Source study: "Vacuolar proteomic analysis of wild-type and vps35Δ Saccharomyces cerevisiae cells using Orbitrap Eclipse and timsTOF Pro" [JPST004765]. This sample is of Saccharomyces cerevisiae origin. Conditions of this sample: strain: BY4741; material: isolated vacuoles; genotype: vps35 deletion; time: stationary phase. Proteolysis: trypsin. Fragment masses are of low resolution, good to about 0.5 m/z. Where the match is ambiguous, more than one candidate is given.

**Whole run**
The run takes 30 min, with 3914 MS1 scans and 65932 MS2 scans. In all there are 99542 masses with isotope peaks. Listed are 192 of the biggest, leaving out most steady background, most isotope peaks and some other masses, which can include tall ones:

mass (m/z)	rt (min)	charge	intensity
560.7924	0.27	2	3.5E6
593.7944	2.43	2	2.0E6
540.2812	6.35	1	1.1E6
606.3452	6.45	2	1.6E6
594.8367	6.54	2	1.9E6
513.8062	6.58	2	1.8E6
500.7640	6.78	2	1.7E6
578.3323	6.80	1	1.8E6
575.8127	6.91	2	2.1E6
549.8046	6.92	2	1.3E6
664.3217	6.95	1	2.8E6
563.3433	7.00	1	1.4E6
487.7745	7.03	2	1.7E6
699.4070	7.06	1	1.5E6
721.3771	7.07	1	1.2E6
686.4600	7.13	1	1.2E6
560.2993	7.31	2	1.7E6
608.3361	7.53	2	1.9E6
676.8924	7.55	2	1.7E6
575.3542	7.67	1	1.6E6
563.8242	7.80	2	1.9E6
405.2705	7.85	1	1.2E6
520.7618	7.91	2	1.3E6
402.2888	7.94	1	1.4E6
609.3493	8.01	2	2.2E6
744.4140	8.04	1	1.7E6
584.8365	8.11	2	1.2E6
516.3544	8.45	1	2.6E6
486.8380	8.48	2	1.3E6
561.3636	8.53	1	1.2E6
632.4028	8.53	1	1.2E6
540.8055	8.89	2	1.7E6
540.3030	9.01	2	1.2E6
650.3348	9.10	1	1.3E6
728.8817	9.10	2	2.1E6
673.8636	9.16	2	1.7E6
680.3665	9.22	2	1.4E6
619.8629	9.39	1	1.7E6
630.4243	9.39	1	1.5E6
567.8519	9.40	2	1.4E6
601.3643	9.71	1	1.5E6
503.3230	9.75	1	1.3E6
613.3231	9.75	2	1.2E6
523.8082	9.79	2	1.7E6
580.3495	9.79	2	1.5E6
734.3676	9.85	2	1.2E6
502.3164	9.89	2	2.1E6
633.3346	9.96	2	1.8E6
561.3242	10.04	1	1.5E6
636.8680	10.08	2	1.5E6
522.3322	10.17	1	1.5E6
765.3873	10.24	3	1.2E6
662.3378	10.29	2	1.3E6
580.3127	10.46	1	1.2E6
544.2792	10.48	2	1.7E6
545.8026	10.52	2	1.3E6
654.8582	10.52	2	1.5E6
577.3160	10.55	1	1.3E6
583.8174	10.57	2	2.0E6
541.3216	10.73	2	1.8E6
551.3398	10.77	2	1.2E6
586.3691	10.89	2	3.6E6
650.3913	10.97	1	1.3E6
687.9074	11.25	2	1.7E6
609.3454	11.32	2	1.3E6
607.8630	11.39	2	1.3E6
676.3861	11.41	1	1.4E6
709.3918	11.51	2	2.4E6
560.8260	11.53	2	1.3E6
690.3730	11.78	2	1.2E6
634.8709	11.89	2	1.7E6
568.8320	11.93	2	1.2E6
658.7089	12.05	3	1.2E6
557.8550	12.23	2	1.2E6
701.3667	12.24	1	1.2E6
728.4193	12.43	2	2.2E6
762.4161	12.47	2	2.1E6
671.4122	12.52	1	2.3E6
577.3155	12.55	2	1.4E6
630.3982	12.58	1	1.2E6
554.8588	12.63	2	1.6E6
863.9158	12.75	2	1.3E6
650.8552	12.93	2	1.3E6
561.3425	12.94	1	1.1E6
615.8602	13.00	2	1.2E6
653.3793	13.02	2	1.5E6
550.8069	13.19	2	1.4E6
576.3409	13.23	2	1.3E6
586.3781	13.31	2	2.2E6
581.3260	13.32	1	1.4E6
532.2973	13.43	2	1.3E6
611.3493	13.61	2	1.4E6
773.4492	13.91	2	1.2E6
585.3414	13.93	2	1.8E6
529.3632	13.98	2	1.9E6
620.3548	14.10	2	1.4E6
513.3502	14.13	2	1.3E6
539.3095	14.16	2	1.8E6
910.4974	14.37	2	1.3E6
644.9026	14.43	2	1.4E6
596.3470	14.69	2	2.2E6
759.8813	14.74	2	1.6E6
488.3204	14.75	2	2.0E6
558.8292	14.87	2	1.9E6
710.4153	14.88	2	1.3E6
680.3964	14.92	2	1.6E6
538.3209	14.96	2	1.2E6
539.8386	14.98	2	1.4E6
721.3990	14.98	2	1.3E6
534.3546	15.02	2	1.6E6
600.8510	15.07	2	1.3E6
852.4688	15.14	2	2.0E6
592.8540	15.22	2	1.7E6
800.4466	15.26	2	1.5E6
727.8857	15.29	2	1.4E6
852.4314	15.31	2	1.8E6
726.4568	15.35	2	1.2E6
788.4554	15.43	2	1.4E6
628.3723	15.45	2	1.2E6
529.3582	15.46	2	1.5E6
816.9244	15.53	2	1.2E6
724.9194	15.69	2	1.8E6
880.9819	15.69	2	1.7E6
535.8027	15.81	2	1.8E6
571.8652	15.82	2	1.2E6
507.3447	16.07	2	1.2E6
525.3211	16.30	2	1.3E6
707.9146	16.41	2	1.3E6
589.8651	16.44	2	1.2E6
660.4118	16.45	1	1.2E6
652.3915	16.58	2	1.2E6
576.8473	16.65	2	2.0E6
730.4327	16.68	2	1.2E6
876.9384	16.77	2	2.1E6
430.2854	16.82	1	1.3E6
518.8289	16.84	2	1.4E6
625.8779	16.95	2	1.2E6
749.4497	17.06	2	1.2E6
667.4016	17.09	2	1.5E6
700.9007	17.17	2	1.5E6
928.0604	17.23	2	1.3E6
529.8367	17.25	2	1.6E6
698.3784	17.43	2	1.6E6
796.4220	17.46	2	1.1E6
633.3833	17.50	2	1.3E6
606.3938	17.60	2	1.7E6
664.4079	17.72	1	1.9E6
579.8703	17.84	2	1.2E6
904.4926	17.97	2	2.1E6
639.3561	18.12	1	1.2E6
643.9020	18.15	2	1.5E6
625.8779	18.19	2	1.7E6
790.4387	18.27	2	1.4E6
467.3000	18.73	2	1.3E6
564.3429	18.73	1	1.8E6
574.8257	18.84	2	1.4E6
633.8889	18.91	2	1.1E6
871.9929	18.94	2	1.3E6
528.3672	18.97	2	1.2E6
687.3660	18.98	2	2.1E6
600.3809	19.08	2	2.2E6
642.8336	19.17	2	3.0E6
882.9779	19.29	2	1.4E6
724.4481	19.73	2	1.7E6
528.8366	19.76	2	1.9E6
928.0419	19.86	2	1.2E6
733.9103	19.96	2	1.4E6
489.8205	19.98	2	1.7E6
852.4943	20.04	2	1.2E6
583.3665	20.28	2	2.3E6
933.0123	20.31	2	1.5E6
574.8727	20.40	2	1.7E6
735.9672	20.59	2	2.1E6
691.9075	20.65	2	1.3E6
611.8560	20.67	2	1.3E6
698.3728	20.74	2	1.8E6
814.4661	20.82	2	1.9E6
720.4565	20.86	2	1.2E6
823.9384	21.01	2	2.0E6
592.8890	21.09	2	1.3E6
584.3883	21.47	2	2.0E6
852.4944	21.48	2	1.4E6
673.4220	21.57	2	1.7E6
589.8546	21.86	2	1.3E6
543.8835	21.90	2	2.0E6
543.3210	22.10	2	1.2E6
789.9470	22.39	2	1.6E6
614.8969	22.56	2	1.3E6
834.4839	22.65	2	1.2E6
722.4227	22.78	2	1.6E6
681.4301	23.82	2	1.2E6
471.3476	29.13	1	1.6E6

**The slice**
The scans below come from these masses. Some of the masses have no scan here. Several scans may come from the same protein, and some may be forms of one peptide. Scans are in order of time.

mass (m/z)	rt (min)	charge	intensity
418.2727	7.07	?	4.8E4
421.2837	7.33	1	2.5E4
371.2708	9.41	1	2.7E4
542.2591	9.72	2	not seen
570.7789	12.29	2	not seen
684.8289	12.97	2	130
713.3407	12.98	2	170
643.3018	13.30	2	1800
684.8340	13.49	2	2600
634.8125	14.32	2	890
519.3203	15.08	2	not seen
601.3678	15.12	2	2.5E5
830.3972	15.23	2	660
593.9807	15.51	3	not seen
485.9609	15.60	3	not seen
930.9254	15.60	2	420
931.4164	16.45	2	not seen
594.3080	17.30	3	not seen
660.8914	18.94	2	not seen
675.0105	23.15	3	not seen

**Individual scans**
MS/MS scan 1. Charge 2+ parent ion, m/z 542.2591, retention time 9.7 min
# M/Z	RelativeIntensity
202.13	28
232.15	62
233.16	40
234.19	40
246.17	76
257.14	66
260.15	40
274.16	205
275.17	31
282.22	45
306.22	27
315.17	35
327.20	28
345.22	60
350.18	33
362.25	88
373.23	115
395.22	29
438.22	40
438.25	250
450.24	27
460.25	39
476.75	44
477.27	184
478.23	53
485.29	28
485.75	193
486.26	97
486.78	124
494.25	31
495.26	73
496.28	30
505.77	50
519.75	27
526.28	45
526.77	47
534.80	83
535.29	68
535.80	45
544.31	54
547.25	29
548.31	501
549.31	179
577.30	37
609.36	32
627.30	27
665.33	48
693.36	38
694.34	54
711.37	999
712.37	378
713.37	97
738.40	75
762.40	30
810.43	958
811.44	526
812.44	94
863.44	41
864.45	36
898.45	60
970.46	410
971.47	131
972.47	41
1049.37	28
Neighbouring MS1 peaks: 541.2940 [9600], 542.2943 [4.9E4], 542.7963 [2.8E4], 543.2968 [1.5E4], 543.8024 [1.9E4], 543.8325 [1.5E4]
Best match: IC[Carbamidomethyl]VYADQSK (very strong)
Peak labels:
y_2+ 234.19
a_2+ 246.17
b_2+ 274.16
y_3+ 362.25
b_3+ 373.23
y_4-NH3+ 460.25
y_4+ 477.27
y_4+ isotope 478.23
y_8++ 485.75
y_5+ 548.31
y_5+ isotope 549.31
y_6-H2O+ 693.36
y_6+ 711.37
y_6+ isotope 712.37
y_7+ 810.43
y_7+ isotope 811.44
y_8+ 970.46
y_8+ isotope 971.47

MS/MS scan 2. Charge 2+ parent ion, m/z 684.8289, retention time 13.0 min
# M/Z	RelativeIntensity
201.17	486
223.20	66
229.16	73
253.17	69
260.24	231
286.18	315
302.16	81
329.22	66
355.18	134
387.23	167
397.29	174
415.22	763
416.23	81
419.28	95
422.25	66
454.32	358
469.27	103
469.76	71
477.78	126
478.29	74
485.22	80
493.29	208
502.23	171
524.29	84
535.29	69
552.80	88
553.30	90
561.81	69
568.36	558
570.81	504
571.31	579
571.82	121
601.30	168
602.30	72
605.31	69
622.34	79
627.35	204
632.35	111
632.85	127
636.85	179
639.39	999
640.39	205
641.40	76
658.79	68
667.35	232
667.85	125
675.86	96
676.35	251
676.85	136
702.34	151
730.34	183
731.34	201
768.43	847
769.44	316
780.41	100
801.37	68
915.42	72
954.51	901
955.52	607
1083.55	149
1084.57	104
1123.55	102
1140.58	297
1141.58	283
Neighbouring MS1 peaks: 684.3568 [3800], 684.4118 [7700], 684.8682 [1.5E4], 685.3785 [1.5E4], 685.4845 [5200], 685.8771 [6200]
Best match: DIGEWEANGHLK (very strong)
Peak labels:
a_2+ 201.17
b_2+ 229.16
y_2+ 260.24
b_3+ 286.18
a_4+ 387.23
y_3+ 397.29
b_4+ 415.22
b_4+ isotope 416.23
y_4+ 454.32
y_8++ 477.78
y_10-H2O++ 561.81
y_5+ 568.36
y_10++ 570.81
b_5+ 601.30
b_5+ isotope 602.30
y_6-NH3+ 622.34
y_11++ 627.35
y_6+ 639.39
y_6+ isotope 640.39
p-H2O++ 675.86
a_6+ 702.34
b_6+ 730.34
y_7+ 768.43
y_7+ isotope 769.44
b_7+ 801.37
b_8+ 915.42
y_8+ 954.51
y_8+ isotope 955.52
y_9+ 1083.55
y_9+ isotope 1084.57
y_10-NH3+ 1123.55
y_10+ 1140.58

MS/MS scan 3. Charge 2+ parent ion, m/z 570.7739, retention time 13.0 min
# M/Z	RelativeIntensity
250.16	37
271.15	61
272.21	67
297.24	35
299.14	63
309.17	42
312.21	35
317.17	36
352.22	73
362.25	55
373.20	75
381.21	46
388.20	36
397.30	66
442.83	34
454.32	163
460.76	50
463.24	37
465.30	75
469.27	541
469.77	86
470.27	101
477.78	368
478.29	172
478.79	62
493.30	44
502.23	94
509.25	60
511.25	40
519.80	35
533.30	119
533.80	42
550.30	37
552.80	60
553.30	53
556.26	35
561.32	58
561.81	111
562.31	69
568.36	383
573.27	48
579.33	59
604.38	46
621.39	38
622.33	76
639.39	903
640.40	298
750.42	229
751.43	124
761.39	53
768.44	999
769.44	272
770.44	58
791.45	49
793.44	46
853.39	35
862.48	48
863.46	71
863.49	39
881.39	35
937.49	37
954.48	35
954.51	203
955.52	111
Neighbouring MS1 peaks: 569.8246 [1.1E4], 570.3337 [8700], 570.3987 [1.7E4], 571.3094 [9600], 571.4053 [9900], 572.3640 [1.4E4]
Compared with scan 2, the neutral mass is about 228.11 Da lighter. Shared peaks include scan 2's y_3+, y_4+, y_5+, y_6+, y_7+, y_8+ and y_8++. Shifted by that mass: that scan's b_5+ to 373.20 (b_3+ here), b_6+ to 502.23 (b_4+ here), b_7+ to 573.27 (b_5+ here).
Best match: GEWEANGHLK (very strong)
Peak labels:
b_3+ 373.20
y_3+ 397.30
y_4+ 454.32
y_8++ 477.78
b_4+ 502.23
y_9-H2O++ 533.30
y_5-H2O+ 550.30
p-H2O++ 561.81
y_5+ 568.36
b_5+ 573.27
y_6-H2O+ 621.39
y_6-NH3+ 622.33
y_6+ 639.39
y_6+ isotope 640.40
y_7-H2O+ 750.42
y_7+ 768.44
y_7+ isotope 769.44
a_8+ 853.39
b_8-H2O+ 863.46
b_8+ 881.39
y_8-NH3+ 937.49
y_8+ 954.51
y_8+ isotope 955.52

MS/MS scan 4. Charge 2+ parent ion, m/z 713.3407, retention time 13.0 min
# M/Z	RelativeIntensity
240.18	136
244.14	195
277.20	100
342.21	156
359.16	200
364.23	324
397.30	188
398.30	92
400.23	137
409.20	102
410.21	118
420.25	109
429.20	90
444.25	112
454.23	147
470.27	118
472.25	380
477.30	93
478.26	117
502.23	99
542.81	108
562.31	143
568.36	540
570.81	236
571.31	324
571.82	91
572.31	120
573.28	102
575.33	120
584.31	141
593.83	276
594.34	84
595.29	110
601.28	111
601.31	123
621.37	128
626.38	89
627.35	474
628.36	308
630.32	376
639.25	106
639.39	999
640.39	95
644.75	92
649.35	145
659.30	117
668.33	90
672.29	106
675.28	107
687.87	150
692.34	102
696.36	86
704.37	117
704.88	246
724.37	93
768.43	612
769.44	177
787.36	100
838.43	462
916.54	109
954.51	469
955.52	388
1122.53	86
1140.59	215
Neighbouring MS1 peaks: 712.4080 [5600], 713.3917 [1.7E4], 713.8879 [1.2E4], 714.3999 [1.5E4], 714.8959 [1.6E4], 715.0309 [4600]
Relative to scan 2, the neutral mass is about 57.02 Da heavier. Shared peaks include scan 2's y_3+, y_5+, y_6+, y_7+, y_8+, y_10+, y_10++ and y_11++. Shifted by that mass: that scan's b_4+ to 472.25 (b_5+ here), b_6+ to 787.36 (b_7+ here).
Best match: GDIGEWEANGHLK (very strong)
Peak labels:
y_3+ 397.30
a_5+ 444.25
b_5-H2O+ or y_4+ 454.23
b_5+ 472.25
y_5+ 568.36
y_10++ 570.81
y_11++ 627.35
y_6+ 639.39
y_6+ isotope 640.39
p-H2O++ 704.37
y_7+ 768.43
y_7+ isotope 769.44
b_7+ 787.36
y_8+ 954.51
y_10-H2O+ 1122.53
y_10+ 1140.59

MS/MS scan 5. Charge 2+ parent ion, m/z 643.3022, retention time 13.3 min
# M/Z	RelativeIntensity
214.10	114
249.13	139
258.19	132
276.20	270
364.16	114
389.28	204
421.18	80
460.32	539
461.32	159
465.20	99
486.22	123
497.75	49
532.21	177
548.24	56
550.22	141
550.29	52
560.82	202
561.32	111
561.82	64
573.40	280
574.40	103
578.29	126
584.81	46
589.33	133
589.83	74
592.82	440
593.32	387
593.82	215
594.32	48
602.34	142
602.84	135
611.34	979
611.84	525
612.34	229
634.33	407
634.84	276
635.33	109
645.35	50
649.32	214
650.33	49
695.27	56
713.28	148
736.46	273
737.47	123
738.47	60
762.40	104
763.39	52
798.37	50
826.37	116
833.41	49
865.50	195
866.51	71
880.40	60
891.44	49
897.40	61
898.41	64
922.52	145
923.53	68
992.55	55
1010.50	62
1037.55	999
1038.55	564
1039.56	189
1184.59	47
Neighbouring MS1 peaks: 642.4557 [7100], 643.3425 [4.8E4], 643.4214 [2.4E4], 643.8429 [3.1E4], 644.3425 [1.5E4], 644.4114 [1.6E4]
Best match: TM[Oxidation]N[Deamidated]GEYIALEK (very strong)
Peak labels:
b_2+ 249.13
y_2-H2O+ 258.19
y_2+ 276.20
b_3+ 364.16
y_3+ 389.28
b_4+ 421.18
y_4+ 460.32
y_4+ isotope 461.32
b_5-H2O+ 532.21
b_5+ 550.22
y_5+ 573.40
y_5+ isotope 574.40
y_10++ 592.82
p-H2O++ 634.33
b_6-H2O+ 695.27
b_6+ 713.28
y_6+ 736.46
y_6+ isotope 737.47
a_7+ 798.37
b_7+ 826.37
y_7+ 865.50
y_7+ isotope 866.51
b_8-NH3+ 880.40
b_8+ 897.40
y_8+ 922.52
y_8+ isotope 923.53
b_9-H2O+ 992.55
b_9+ 1010.50
y_9+ 1037.55
y_9+ isotope 1038.55
y_10+ 1184.59

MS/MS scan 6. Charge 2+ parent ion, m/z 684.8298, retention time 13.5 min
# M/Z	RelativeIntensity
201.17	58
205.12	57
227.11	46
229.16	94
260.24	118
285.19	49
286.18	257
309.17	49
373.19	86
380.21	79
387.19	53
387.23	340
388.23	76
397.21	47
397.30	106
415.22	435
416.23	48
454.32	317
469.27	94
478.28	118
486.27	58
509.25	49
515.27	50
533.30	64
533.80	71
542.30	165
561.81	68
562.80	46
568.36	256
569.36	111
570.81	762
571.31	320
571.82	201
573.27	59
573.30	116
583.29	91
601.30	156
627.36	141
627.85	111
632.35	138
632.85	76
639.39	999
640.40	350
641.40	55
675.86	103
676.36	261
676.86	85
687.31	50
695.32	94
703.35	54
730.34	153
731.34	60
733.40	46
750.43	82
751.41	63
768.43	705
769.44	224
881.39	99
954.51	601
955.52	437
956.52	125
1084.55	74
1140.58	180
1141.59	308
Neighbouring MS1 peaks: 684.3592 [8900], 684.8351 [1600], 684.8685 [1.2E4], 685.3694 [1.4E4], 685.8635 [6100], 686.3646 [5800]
Same precursor as scan 2. Shared peaks include scan 2's y_4+, y_5+, y_6+, y_7+, y_8+, y_10+, y_10++ and y_11++.
Best match: DIGEWEANGHLK (very strong)
Peak labels:
a_2+ 201.17
b_2+ 229.16
y_2+ 260.24
b_3+ 286.18
y_3-NH3+ 380.21
a_4+ 387.23
y_3+ 397.30
b_4+ 415.22
b_4+ isotope 416.23
y_4+ 454.32
y_9-H2O++ 533.30
y_9++ 542.30
y_10-H2O++ 561.81
y_5+ 568.36
y_5+ isotope 569.36
y_10++ 570.81
a_5+ 573.30
b_5-H2O+ 583.29
b_5+ 601.30
y_11++ 627.36
y_6+ 639.39
y_6+ isotope 640.40
p-H2O++ 675.86
b_6+ 730.34
b_6+ isotope 731.34
y_7-H2O+ 750.43
y_7+ 768.43
y_7+ isotope 769.44
y_8+ 954.51
y_8+ isotope 955.52
y_10+ 1140.58

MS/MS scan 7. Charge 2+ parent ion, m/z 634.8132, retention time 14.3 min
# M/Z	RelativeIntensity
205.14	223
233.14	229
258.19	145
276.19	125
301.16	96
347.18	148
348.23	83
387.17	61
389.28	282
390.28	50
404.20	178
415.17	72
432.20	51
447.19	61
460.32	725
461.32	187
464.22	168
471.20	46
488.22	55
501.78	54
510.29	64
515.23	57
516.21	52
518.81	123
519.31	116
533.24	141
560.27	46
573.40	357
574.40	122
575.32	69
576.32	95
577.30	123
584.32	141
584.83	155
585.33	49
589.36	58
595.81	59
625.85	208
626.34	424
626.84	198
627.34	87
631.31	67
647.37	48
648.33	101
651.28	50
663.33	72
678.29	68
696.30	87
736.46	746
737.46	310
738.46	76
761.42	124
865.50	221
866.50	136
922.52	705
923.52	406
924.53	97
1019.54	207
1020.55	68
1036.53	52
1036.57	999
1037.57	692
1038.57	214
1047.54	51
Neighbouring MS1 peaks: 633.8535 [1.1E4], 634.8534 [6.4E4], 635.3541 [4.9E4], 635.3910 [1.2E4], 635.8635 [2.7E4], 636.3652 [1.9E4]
Compared with scan 5, the neutral mass is about 16.98 Da lighter. Recurring here: scan 5's y_2+, y_3+, y_4+, y_5+, y_6+, y_7+ and y_8+. Shifted by that mass, divided by the ion's charge: that scan's b_3+ to 347.18, b_4+ to 404.20, b_5+ to 533.24, b_6+ to 696.30, y_10++ to 584.32.
Best match: TMNGEYIALEK (very strong)
Peak labels:
a_2+ 205.14
b_2+ 233.14
y_2-H2O+ 258.19
y_2+ 276.19
b_3+ 347.18
b_4-NH3+ 387.17
y_3+ 389.28
y_3+ isotope 390.28
b_4+ 404.20
y_4+ 460.32
y_4+ isotope 461.32
b_5-H2O+ 515.23
y_9++ 518.81
b_5+ 533.24
y_5+ 573.40
y_5+ isotope 574.40
y_10++ 584.32
p-H2O++ 625.85
b_6-H2O+ 678.29
b_6+ 696.30
y_6+ 736.46
y_6+ isotope 737.46
y_7+ 865.50
y_7+ isotope 866.50
y_8+ 922.52
y_8+ isotope 923.52
y_9-NH3+ 1019.54
y_9-NH3+ isotope 1020.55
y_9+ 1036.57
y_9+ isotope 1037.57

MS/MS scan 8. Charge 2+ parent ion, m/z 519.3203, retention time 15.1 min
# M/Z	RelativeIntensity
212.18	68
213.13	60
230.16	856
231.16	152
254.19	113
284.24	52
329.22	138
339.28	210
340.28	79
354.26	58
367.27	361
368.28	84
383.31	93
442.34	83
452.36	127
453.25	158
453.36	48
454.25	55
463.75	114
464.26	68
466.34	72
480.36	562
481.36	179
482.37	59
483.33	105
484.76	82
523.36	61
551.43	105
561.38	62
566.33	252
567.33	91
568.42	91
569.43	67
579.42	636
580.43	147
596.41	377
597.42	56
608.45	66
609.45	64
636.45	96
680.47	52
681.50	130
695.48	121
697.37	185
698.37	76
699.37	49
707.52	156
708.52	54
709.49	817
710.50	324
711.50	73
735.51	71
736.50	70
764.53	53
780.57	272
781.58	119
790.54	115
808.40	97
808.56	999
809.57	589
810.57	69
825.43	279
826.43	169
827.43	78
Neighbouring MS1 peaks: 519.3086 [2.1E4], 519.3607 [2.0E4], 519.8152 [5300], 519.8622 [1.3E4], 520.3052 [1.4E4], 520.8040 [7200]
Best match: TKPVGIIVPN (very strong)
Peak labels:
y_2+ or b_2+ 230.16
y_3+ 329.22
y_4+ 442.34
b_5-NH3+ 466.34
b_5+ 483.33
a_6+ 568.42
b_6-NH3+ 579.42
b_6-NH3+ isotope 580.43
b_6+ 596.41
b_6+ isotope 597.42
a_7+ 681.50
b_7+ 709.49
b_7+ isotope 710.50
a_8+ 780.57
b_8-H2O+ 790.54
y_8+ 808.56
y_8+ isotope 809.57

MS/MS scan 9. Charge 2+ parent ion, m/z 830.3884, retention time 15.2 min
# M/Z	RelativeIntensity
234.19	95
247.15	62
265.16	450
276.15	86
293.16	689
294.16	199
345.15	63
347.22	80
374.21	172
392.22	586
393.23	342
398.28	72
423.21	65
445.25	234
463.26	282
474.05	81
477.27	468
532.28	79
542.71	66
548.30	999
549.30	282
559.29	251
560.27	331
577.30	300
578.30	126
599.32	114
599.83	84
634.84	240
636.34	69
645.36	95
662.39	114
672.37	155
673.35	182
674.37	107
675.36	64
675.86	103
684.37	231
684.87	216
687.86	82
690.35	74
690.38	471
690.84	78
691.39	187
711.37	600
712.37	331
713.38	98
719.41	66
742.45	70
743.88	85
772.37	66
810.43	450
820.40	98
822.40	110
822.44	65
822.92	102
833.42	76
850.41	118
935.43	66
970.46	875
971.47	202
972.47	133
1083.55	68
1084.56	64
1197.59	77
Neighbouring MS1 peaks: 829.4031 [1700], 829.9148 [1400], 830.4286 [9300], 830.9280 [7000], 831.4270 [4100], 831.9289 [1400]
Against scan 1, the neutral mass is about 576.26 Da heavier. Shared peaks include that scan's y_2+, y_4+, y_5+, y_6+, y_7+ and y_8+. Shifted by that mass: scan 1's b_2+ to 850.41 (b_7+ here).
Best match: EYVANIC[Carbamidomethyl]VYADQSK (very strong)
Peak labels:
y_2+ 234.19
a_2+ 265.16
b_2-NH3+ 276.15
b_2+ 293.16
y_3-NH3+ 345.15
b_3-H2O+ 374.21
b_3+ 392.22
b_4-H2O+ 445.25
b_4+ 463.26
y_4+ 477.27
y_5+ 548.30
b_5-H2O+ 559.29
b_5-NH3+ 560.27
b_5+ 577.30
b_5+ isotope 578.30
y_10++ 599.32
y_11++ 634.84
a_6+ 662.39
b_6-H2O+ 672.37
b_6-NH3+ 673.35
y_12++ 684.37
b_6+ 690.38
y_6+ 711.37
y_6+ isotope 712.37
y_7+ 810.43
a_7+ 822.44
b_7-NH3+ 833.42
b_7+ 850.41
y_8+ 970.46
y_8+ isotope 971.47
y_9+ 1083.55
y_10+ 1197.59

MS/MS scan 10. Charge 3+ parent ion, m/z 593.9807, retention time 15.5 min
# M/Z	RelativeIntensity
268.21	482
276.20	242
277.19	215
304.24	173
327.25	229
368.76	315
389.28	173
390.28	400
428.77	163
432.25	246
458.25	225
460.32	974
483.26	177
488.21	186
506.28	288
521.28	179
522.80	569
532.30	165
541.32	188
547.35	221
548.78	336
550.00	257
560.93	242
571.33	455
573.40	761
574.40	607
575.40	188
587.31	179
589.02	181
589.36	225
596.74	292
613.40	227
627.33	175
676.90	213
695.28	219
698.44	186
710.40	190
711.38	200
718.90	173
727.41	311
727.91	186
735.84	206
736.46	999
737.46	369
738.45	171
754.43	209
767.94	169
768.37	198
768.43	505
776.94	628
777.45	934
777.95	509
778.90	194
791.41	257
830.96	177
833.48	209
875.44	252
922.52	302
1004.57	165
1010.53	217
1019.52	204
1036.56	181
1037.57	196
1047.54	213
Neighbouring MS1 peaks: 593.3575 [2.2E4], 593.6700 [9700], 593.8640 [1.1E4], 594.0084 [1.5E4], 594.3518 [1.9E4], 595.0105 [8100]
Against scan 7, the neutral mass is about 511.31 Da heavier. Recurring here: scan 7's y_2+, y_3+, y_4+, y_5+, y_6+, y_8+ and y_9+.
Best match: NLVK[Carbamidomethyl]TMNGEYIALEK (moderate)
Peak labels:
y_2+ 276.20
b_3+ 327.25
y_6++ 368.76
y_3+ 389.28
b_8++ 458.25
y_4+ 460.32
b_9++ 522.80
y_5+ 573.40
b_5+ 613.40
y_12++ 727.41
y_6+ 736.46
y_6+ isotope 737.46
y_13++ 776.94
y_14++ 833.48
y_8+ 922.52
y_9-NH3+ 1019.52
y_9+ 1036.56

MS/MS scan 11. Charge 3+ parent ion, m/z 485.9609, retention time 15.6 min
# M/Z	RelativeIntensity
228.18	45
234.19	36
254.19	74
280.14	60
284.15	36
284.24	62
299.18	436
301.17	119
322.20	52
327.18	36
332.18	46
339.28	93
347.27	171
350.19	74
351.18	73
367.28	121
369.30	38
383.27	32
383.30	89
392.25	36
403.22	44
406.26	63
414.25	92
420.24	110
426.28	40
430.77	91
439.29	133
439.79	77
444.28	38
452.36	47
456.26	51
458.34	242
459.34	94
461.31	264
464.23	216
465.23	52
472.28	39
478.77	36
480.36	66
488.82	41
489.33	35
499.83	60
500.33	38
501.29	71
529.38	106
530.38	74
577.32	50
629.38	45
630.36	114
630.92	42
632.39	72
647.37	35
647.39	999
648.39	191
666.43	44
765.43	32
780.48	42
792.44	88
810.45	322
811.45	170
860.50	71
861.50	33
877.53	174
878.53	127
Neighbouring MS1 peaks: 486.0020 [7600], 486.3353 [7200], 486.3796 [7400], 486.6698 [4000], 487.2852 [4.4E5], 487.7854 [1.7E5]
Best match: PVGIIVPNHAPLTK (very strong)
Peak labels:
b_3+ 254.19
b_4+ 367.28
y_8++ 439.29
y_4+ 458.34
y_4+ isotope 459.34
b_9++ 464.23
y_9++ 488.82
b_10++ 499.83
y_5+ 529.38
y_12++ 630.36
y_6+ 666.43
y_7+ 780.48
y_8+ 877.53

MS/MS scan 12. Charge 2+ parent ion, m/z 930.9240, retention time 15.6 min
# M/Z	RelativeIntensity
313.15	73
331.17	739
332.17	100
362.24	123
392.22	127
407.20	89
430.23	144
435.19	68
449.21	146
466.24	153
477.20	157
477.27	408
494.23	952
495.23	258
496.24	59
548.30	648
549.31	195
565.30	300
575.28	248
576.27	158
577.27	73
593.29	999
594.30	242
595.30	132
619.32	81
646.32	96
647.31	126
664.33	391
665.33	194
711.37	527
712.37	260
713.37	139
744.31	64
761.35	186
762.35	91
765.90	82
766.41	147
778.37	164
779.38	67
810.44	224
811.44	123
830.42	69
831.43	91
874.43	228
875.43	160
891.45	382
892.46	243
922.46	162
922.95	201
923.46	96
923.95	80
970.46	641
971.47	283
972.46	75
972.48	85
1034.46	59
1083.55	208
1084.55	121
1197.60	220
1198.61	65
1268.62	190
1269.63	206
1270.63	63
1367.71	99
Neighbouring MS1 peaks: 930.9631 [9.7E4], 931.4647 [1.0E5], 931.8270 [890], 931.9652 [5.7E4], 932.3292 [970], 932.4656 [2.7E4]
Relative to scan 9, this peptide measures about 201.07 Da heavier. Recurring here: scan 9's y_4+, y_5+, y_6+, y_7+, y_8+, y_9+ and y_10+. Shifted by that mass: scan 9's b_2+ to 494.23 (b_4+ here), b_3+ to 593.29 (b_5+ here), b_4+ to 664.33 (b_6+ here), b_5+ to 778.37 (b_7+ here), b_6+ to 891.45 (b_8+ here).
Best match: SNEYVANIC[Carbamidomethyl]VYADQSK (very strong)
Peak labels:
b_3-H2O+ 313.15
b_3+ 331.17
y_3+ 362.24
a_4+ 466.24
y_4+ 477.27
b_4+ 494.23
b_4+ isotope 495.23
y_5+ 548.30
y_5+ isotope 549.31
a_5+ 565.30
b_5-H2O+ 575.28
b_5+ 593.29
b_5+ isotope 594.30
b_6-H2O+ 646.32
b_6-NH3+ 647.31
b_6+ 664.33
b_6+ isotope 665.33
y_6+ 711.37
y_6+ isotope 712.37
b_7-NH3+ 761.35
b_7-NH3+ isotope 762.35
y_13++ 765.90
b_7+ 778.37
b_7+ isotope 779.38
y_7+ 810.44
y_7+ isotope 811.44
y_14++ 830.42
b_8-NH3+ 874.43
b_8-NH3+ isotope 875.43
b_8+ 891.45
b_8+ isotope 892.46
y_8+ 970.46
y_8+ isotope 971.47
b_9-NH3+ 1034.46
y_9+ 1083.55
y_9+ isotope 1084.55
y_10+ 1197.60
y_10+ isotope 1198.61
y_11+ 1268.62
y_12+ 1367.71

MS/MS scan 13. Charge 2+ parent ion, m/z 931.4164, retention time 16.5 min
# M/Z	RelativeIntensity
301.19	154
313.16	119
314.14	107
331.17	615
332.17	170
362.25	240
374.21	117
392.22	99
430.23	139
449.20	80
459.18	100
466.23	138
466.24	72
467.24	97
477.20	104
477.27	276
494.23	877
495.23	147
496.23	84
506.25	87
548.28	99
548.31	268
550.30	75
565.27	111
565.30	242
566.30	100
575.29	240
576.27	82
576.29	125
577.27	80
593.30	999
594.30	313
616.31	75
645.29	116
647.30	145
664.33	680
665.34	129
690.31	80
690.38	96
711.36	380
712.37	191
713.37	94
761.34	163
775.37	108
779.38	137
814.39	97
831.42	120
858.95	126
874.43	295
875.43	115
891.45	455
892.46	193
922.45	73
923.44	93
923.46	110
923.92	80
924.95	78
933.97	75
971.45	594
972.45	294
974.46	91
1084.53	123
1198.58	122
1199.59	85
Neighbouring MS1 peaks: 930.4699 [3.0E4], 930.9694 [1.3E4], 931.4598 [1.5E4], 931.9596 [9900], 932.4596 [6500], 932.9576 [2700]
Best match: SNEYVAN[Deamidated]IC[Carbamidomethyl]VYADQSK (weak)
Peak labels:
b_3-H2O+ 313.16
b_3+ 331.17
y_3+ 362.25
a_4+ 466.23
y_4+ 477.27
b_4+ 494.23
b_4+ isotope 495.23
y_5+ 548.31
a_5+ 565.30
b_5-H2O+ 575.29
b_5+ 593.30
b_5+ isotope 594.30
b_6-NH3+ 647.30
b_6+ 664.33
b_6+ isotope 665.34
y_6+ 711.36
y_6+ isotope 712.37
b_7-H2O+ 761.34
b_7+ 779.38
b_8-H2O+ 874.43
p-H2O++ 922.45
y_10+ 1198.58
y_10+ isotope 1199.59

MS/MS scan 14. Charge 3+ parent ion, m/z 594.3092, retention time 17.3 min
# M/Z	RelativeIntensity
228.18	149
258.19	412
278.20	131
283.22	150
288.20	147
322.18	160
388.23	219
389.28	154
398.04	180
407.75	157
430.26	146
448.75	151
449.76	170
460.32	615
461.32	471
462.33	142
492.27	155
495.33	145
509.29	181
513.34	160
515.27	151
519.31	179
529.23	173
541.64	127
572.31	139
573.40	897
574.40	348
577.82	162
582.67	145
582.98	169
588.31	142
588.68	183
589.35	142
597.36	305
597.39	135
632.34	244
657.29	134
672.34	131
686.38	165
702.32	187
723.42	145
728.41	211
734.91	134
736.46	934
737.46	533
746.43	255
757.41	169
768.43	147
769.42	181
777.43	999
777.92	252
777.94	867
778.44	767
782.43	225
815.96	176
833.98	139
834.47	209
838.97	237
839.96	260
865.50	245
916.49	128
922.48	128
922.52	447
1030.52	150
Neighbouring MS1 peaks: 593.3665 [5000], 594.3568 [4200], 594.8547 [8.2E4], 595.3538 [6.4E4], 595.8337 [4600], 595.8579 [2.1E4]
Compared with scan 7, this peptide measures about 512.29 Da heavier. The peaks in common include scan 7's y_3+, y_4+, y_5+, y_6+, y_7+ and y_8+. Moved by the same mass: that scan's b_4+ to 916.49 (b_8+ here).
Best match: NLVK[Carboxymethyl]TMNGEYIALEK (moderate)
Peak labels:
b_2+ 228.18
y_2-H2O+ 258.19
y_3+ 389.28
b_7++ 430.26
b_8-H2O++ 449.76
y_4+ 460.32
b_4-H2O+ 495.33
b_4+ 513.34
y_5+ 573.40
y_5+ isotope 574.40
p-H2O+++ 588.68
b_5-NH3+ 597.36
y_6+ 736.46
y_6+ isotope 737.46
y_13++ 777.43
y_14++ 833.98
y_7+ 865.50
b_8+ 916.49
y_8+ 922.52

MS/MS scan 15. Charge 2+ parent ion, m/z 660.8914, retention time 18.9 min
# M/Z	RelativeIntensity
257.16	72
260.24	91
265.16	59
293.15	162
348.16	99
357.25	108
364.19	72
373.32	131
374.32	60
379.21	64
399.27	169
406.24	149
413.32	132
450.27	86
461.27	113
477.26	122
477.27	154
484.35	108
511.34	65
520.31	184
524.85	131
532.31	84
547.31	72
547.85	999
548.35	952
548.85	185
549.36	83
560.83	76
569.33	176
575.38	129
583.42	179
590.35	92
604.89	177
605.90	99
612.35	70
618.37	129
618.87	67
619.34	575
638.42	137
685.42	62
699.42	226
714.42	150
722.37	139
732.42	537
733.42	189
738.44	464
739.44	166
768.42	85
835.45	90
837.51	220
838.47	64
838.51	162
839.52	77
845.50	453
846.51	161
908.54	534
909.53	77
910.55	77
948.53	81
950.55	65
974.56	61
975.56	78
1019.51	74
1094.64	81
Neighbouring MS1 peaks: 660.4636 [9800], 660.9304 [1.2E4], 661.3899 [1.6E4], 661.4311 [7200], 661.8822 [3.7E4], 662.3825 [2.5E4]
Best match: LIK[Carboxymethyl]AVYSDLLK (moderate)
Peak labels:
y_2+ 260.24
y_3+ 373.32
b_3+ 413.32
b_4+ 484.35
y_9++ 547.85
y_5+ 575.38
b_5+ 583.42
y_6+ 738.44
y_6+ isotope 739.44
y_7+ 837.51
y_7+ isotope 838.47
y_8+ 908.54
y_8+ isotope 909.53
b_8+ 948.53
y_9+ 1094.64

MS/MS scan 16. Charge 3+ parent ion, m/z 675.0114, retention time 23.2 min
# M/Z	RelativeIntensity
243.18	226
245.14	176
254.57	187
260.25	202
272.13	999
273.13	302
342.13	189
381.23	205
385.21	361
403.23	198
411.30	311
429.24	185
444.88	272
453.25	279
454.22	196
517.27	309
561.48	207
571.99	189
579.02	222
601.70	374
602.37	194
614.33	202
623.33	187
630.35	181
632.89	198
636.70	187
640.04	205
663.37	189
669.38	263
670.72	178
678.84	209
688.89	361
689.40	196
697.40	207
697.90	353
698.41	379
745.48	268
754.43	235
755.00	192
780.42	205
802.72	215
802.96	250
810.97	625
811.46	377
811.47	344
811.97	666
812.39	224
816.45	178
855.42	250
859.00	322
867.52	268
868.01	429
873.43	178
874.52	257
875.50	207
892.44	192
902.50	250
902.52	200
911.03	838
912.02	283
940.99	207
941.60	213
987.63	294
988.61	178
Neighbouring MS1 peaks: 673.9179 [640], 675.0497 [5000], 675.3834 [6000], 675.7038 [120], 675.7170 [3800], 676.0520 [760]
Best match: DSSINIENYLEDAK[Carboxymethyl]LIK (weak)
Peak labels:
y_2-NH3+ 243.18
y_2+ 260.25
b_3-H2O+ 272.13
b_4-H2O+ 385.21
b_4+ 403.23
b_5+ 517.27
b_6+ or y_5+ 630.35
y_10++ 632.89
b_11++ 640.04
p-H2O+++ 669.38
y_11++ or b_12++ 697.40
y_6+ 745.48
y_13++ 810.97
y_14++ 867.52
b_8+ 873.43
y_7+ 874.52
y_15++ 911.03
y_8+ 987.63
y_8+ isotope 988.61

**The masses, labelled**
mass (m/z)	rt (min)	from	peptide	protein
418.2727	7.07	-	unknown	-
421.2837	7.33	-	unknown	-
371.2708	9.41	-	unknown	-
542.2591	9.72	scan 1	IC[Carbamidomethyl]VYADQSK	FAA1
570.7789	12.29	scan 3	GEWEANGHLK	FAA1
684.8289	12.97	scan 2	DIGEWEANGHLK	FAA1
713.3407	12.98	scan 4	GDIGEWEANGHLK	FAA1
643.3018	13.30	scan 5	TM[Oxidation]N[Deamidated]GEYIALEK	FAA1
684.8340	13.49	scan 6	DIGEWEANGHLK	FAA1
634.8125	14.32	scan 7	TMNGEYIALEK	FAA1
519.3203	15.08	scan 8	TKPVGIIVPN	FAA1
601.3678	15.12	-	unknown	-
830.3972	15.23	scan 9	EYVANIC[Carbamidomethyl]VYADQSK	FAA1
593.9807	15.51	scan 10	NLVK[Carbamidomethyl]TMNGEYIALEK (uncertain)	FAA1, if the peptide is right
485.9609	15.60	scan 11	PVGIIVPNHAPLTK	FAA1
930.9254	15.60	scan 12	SNEYVANIC[Carbamidomethyl]VYADQSK	FAA1
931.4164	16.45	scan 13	SNEYVAN[Deamidated]IC[Carbamidomethyl]VYADQSK (only a guess)	FAA1, if the peptide is right
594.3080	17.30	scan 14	NLVK[Carboxymethyl]TMNGEYIALEK (uncertain)	FAA1, if the peptide is right
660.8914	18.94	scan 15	LIK[Carboxymethyl]AVYSDLLK (uncertain)	FAA1, if the peptide is right
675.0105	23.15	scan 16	DSSINIENYLEDAK[Carboxymethyl]LIK (uncertain)	FAA1, if the peptide is right

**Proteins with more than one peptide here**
- Scans 1, 2, 3, 4, 5, 6, 7, 8, 9, 11 and 12: 9 peptides of Long-chain-fatty-acid--CoA ligase 1 (FAA1, P30624). These scans cover residues 537-549, 560-570 and 577-608 of its 700 residues. Scans 10, 13, 14, 15 and 16 may belong here too.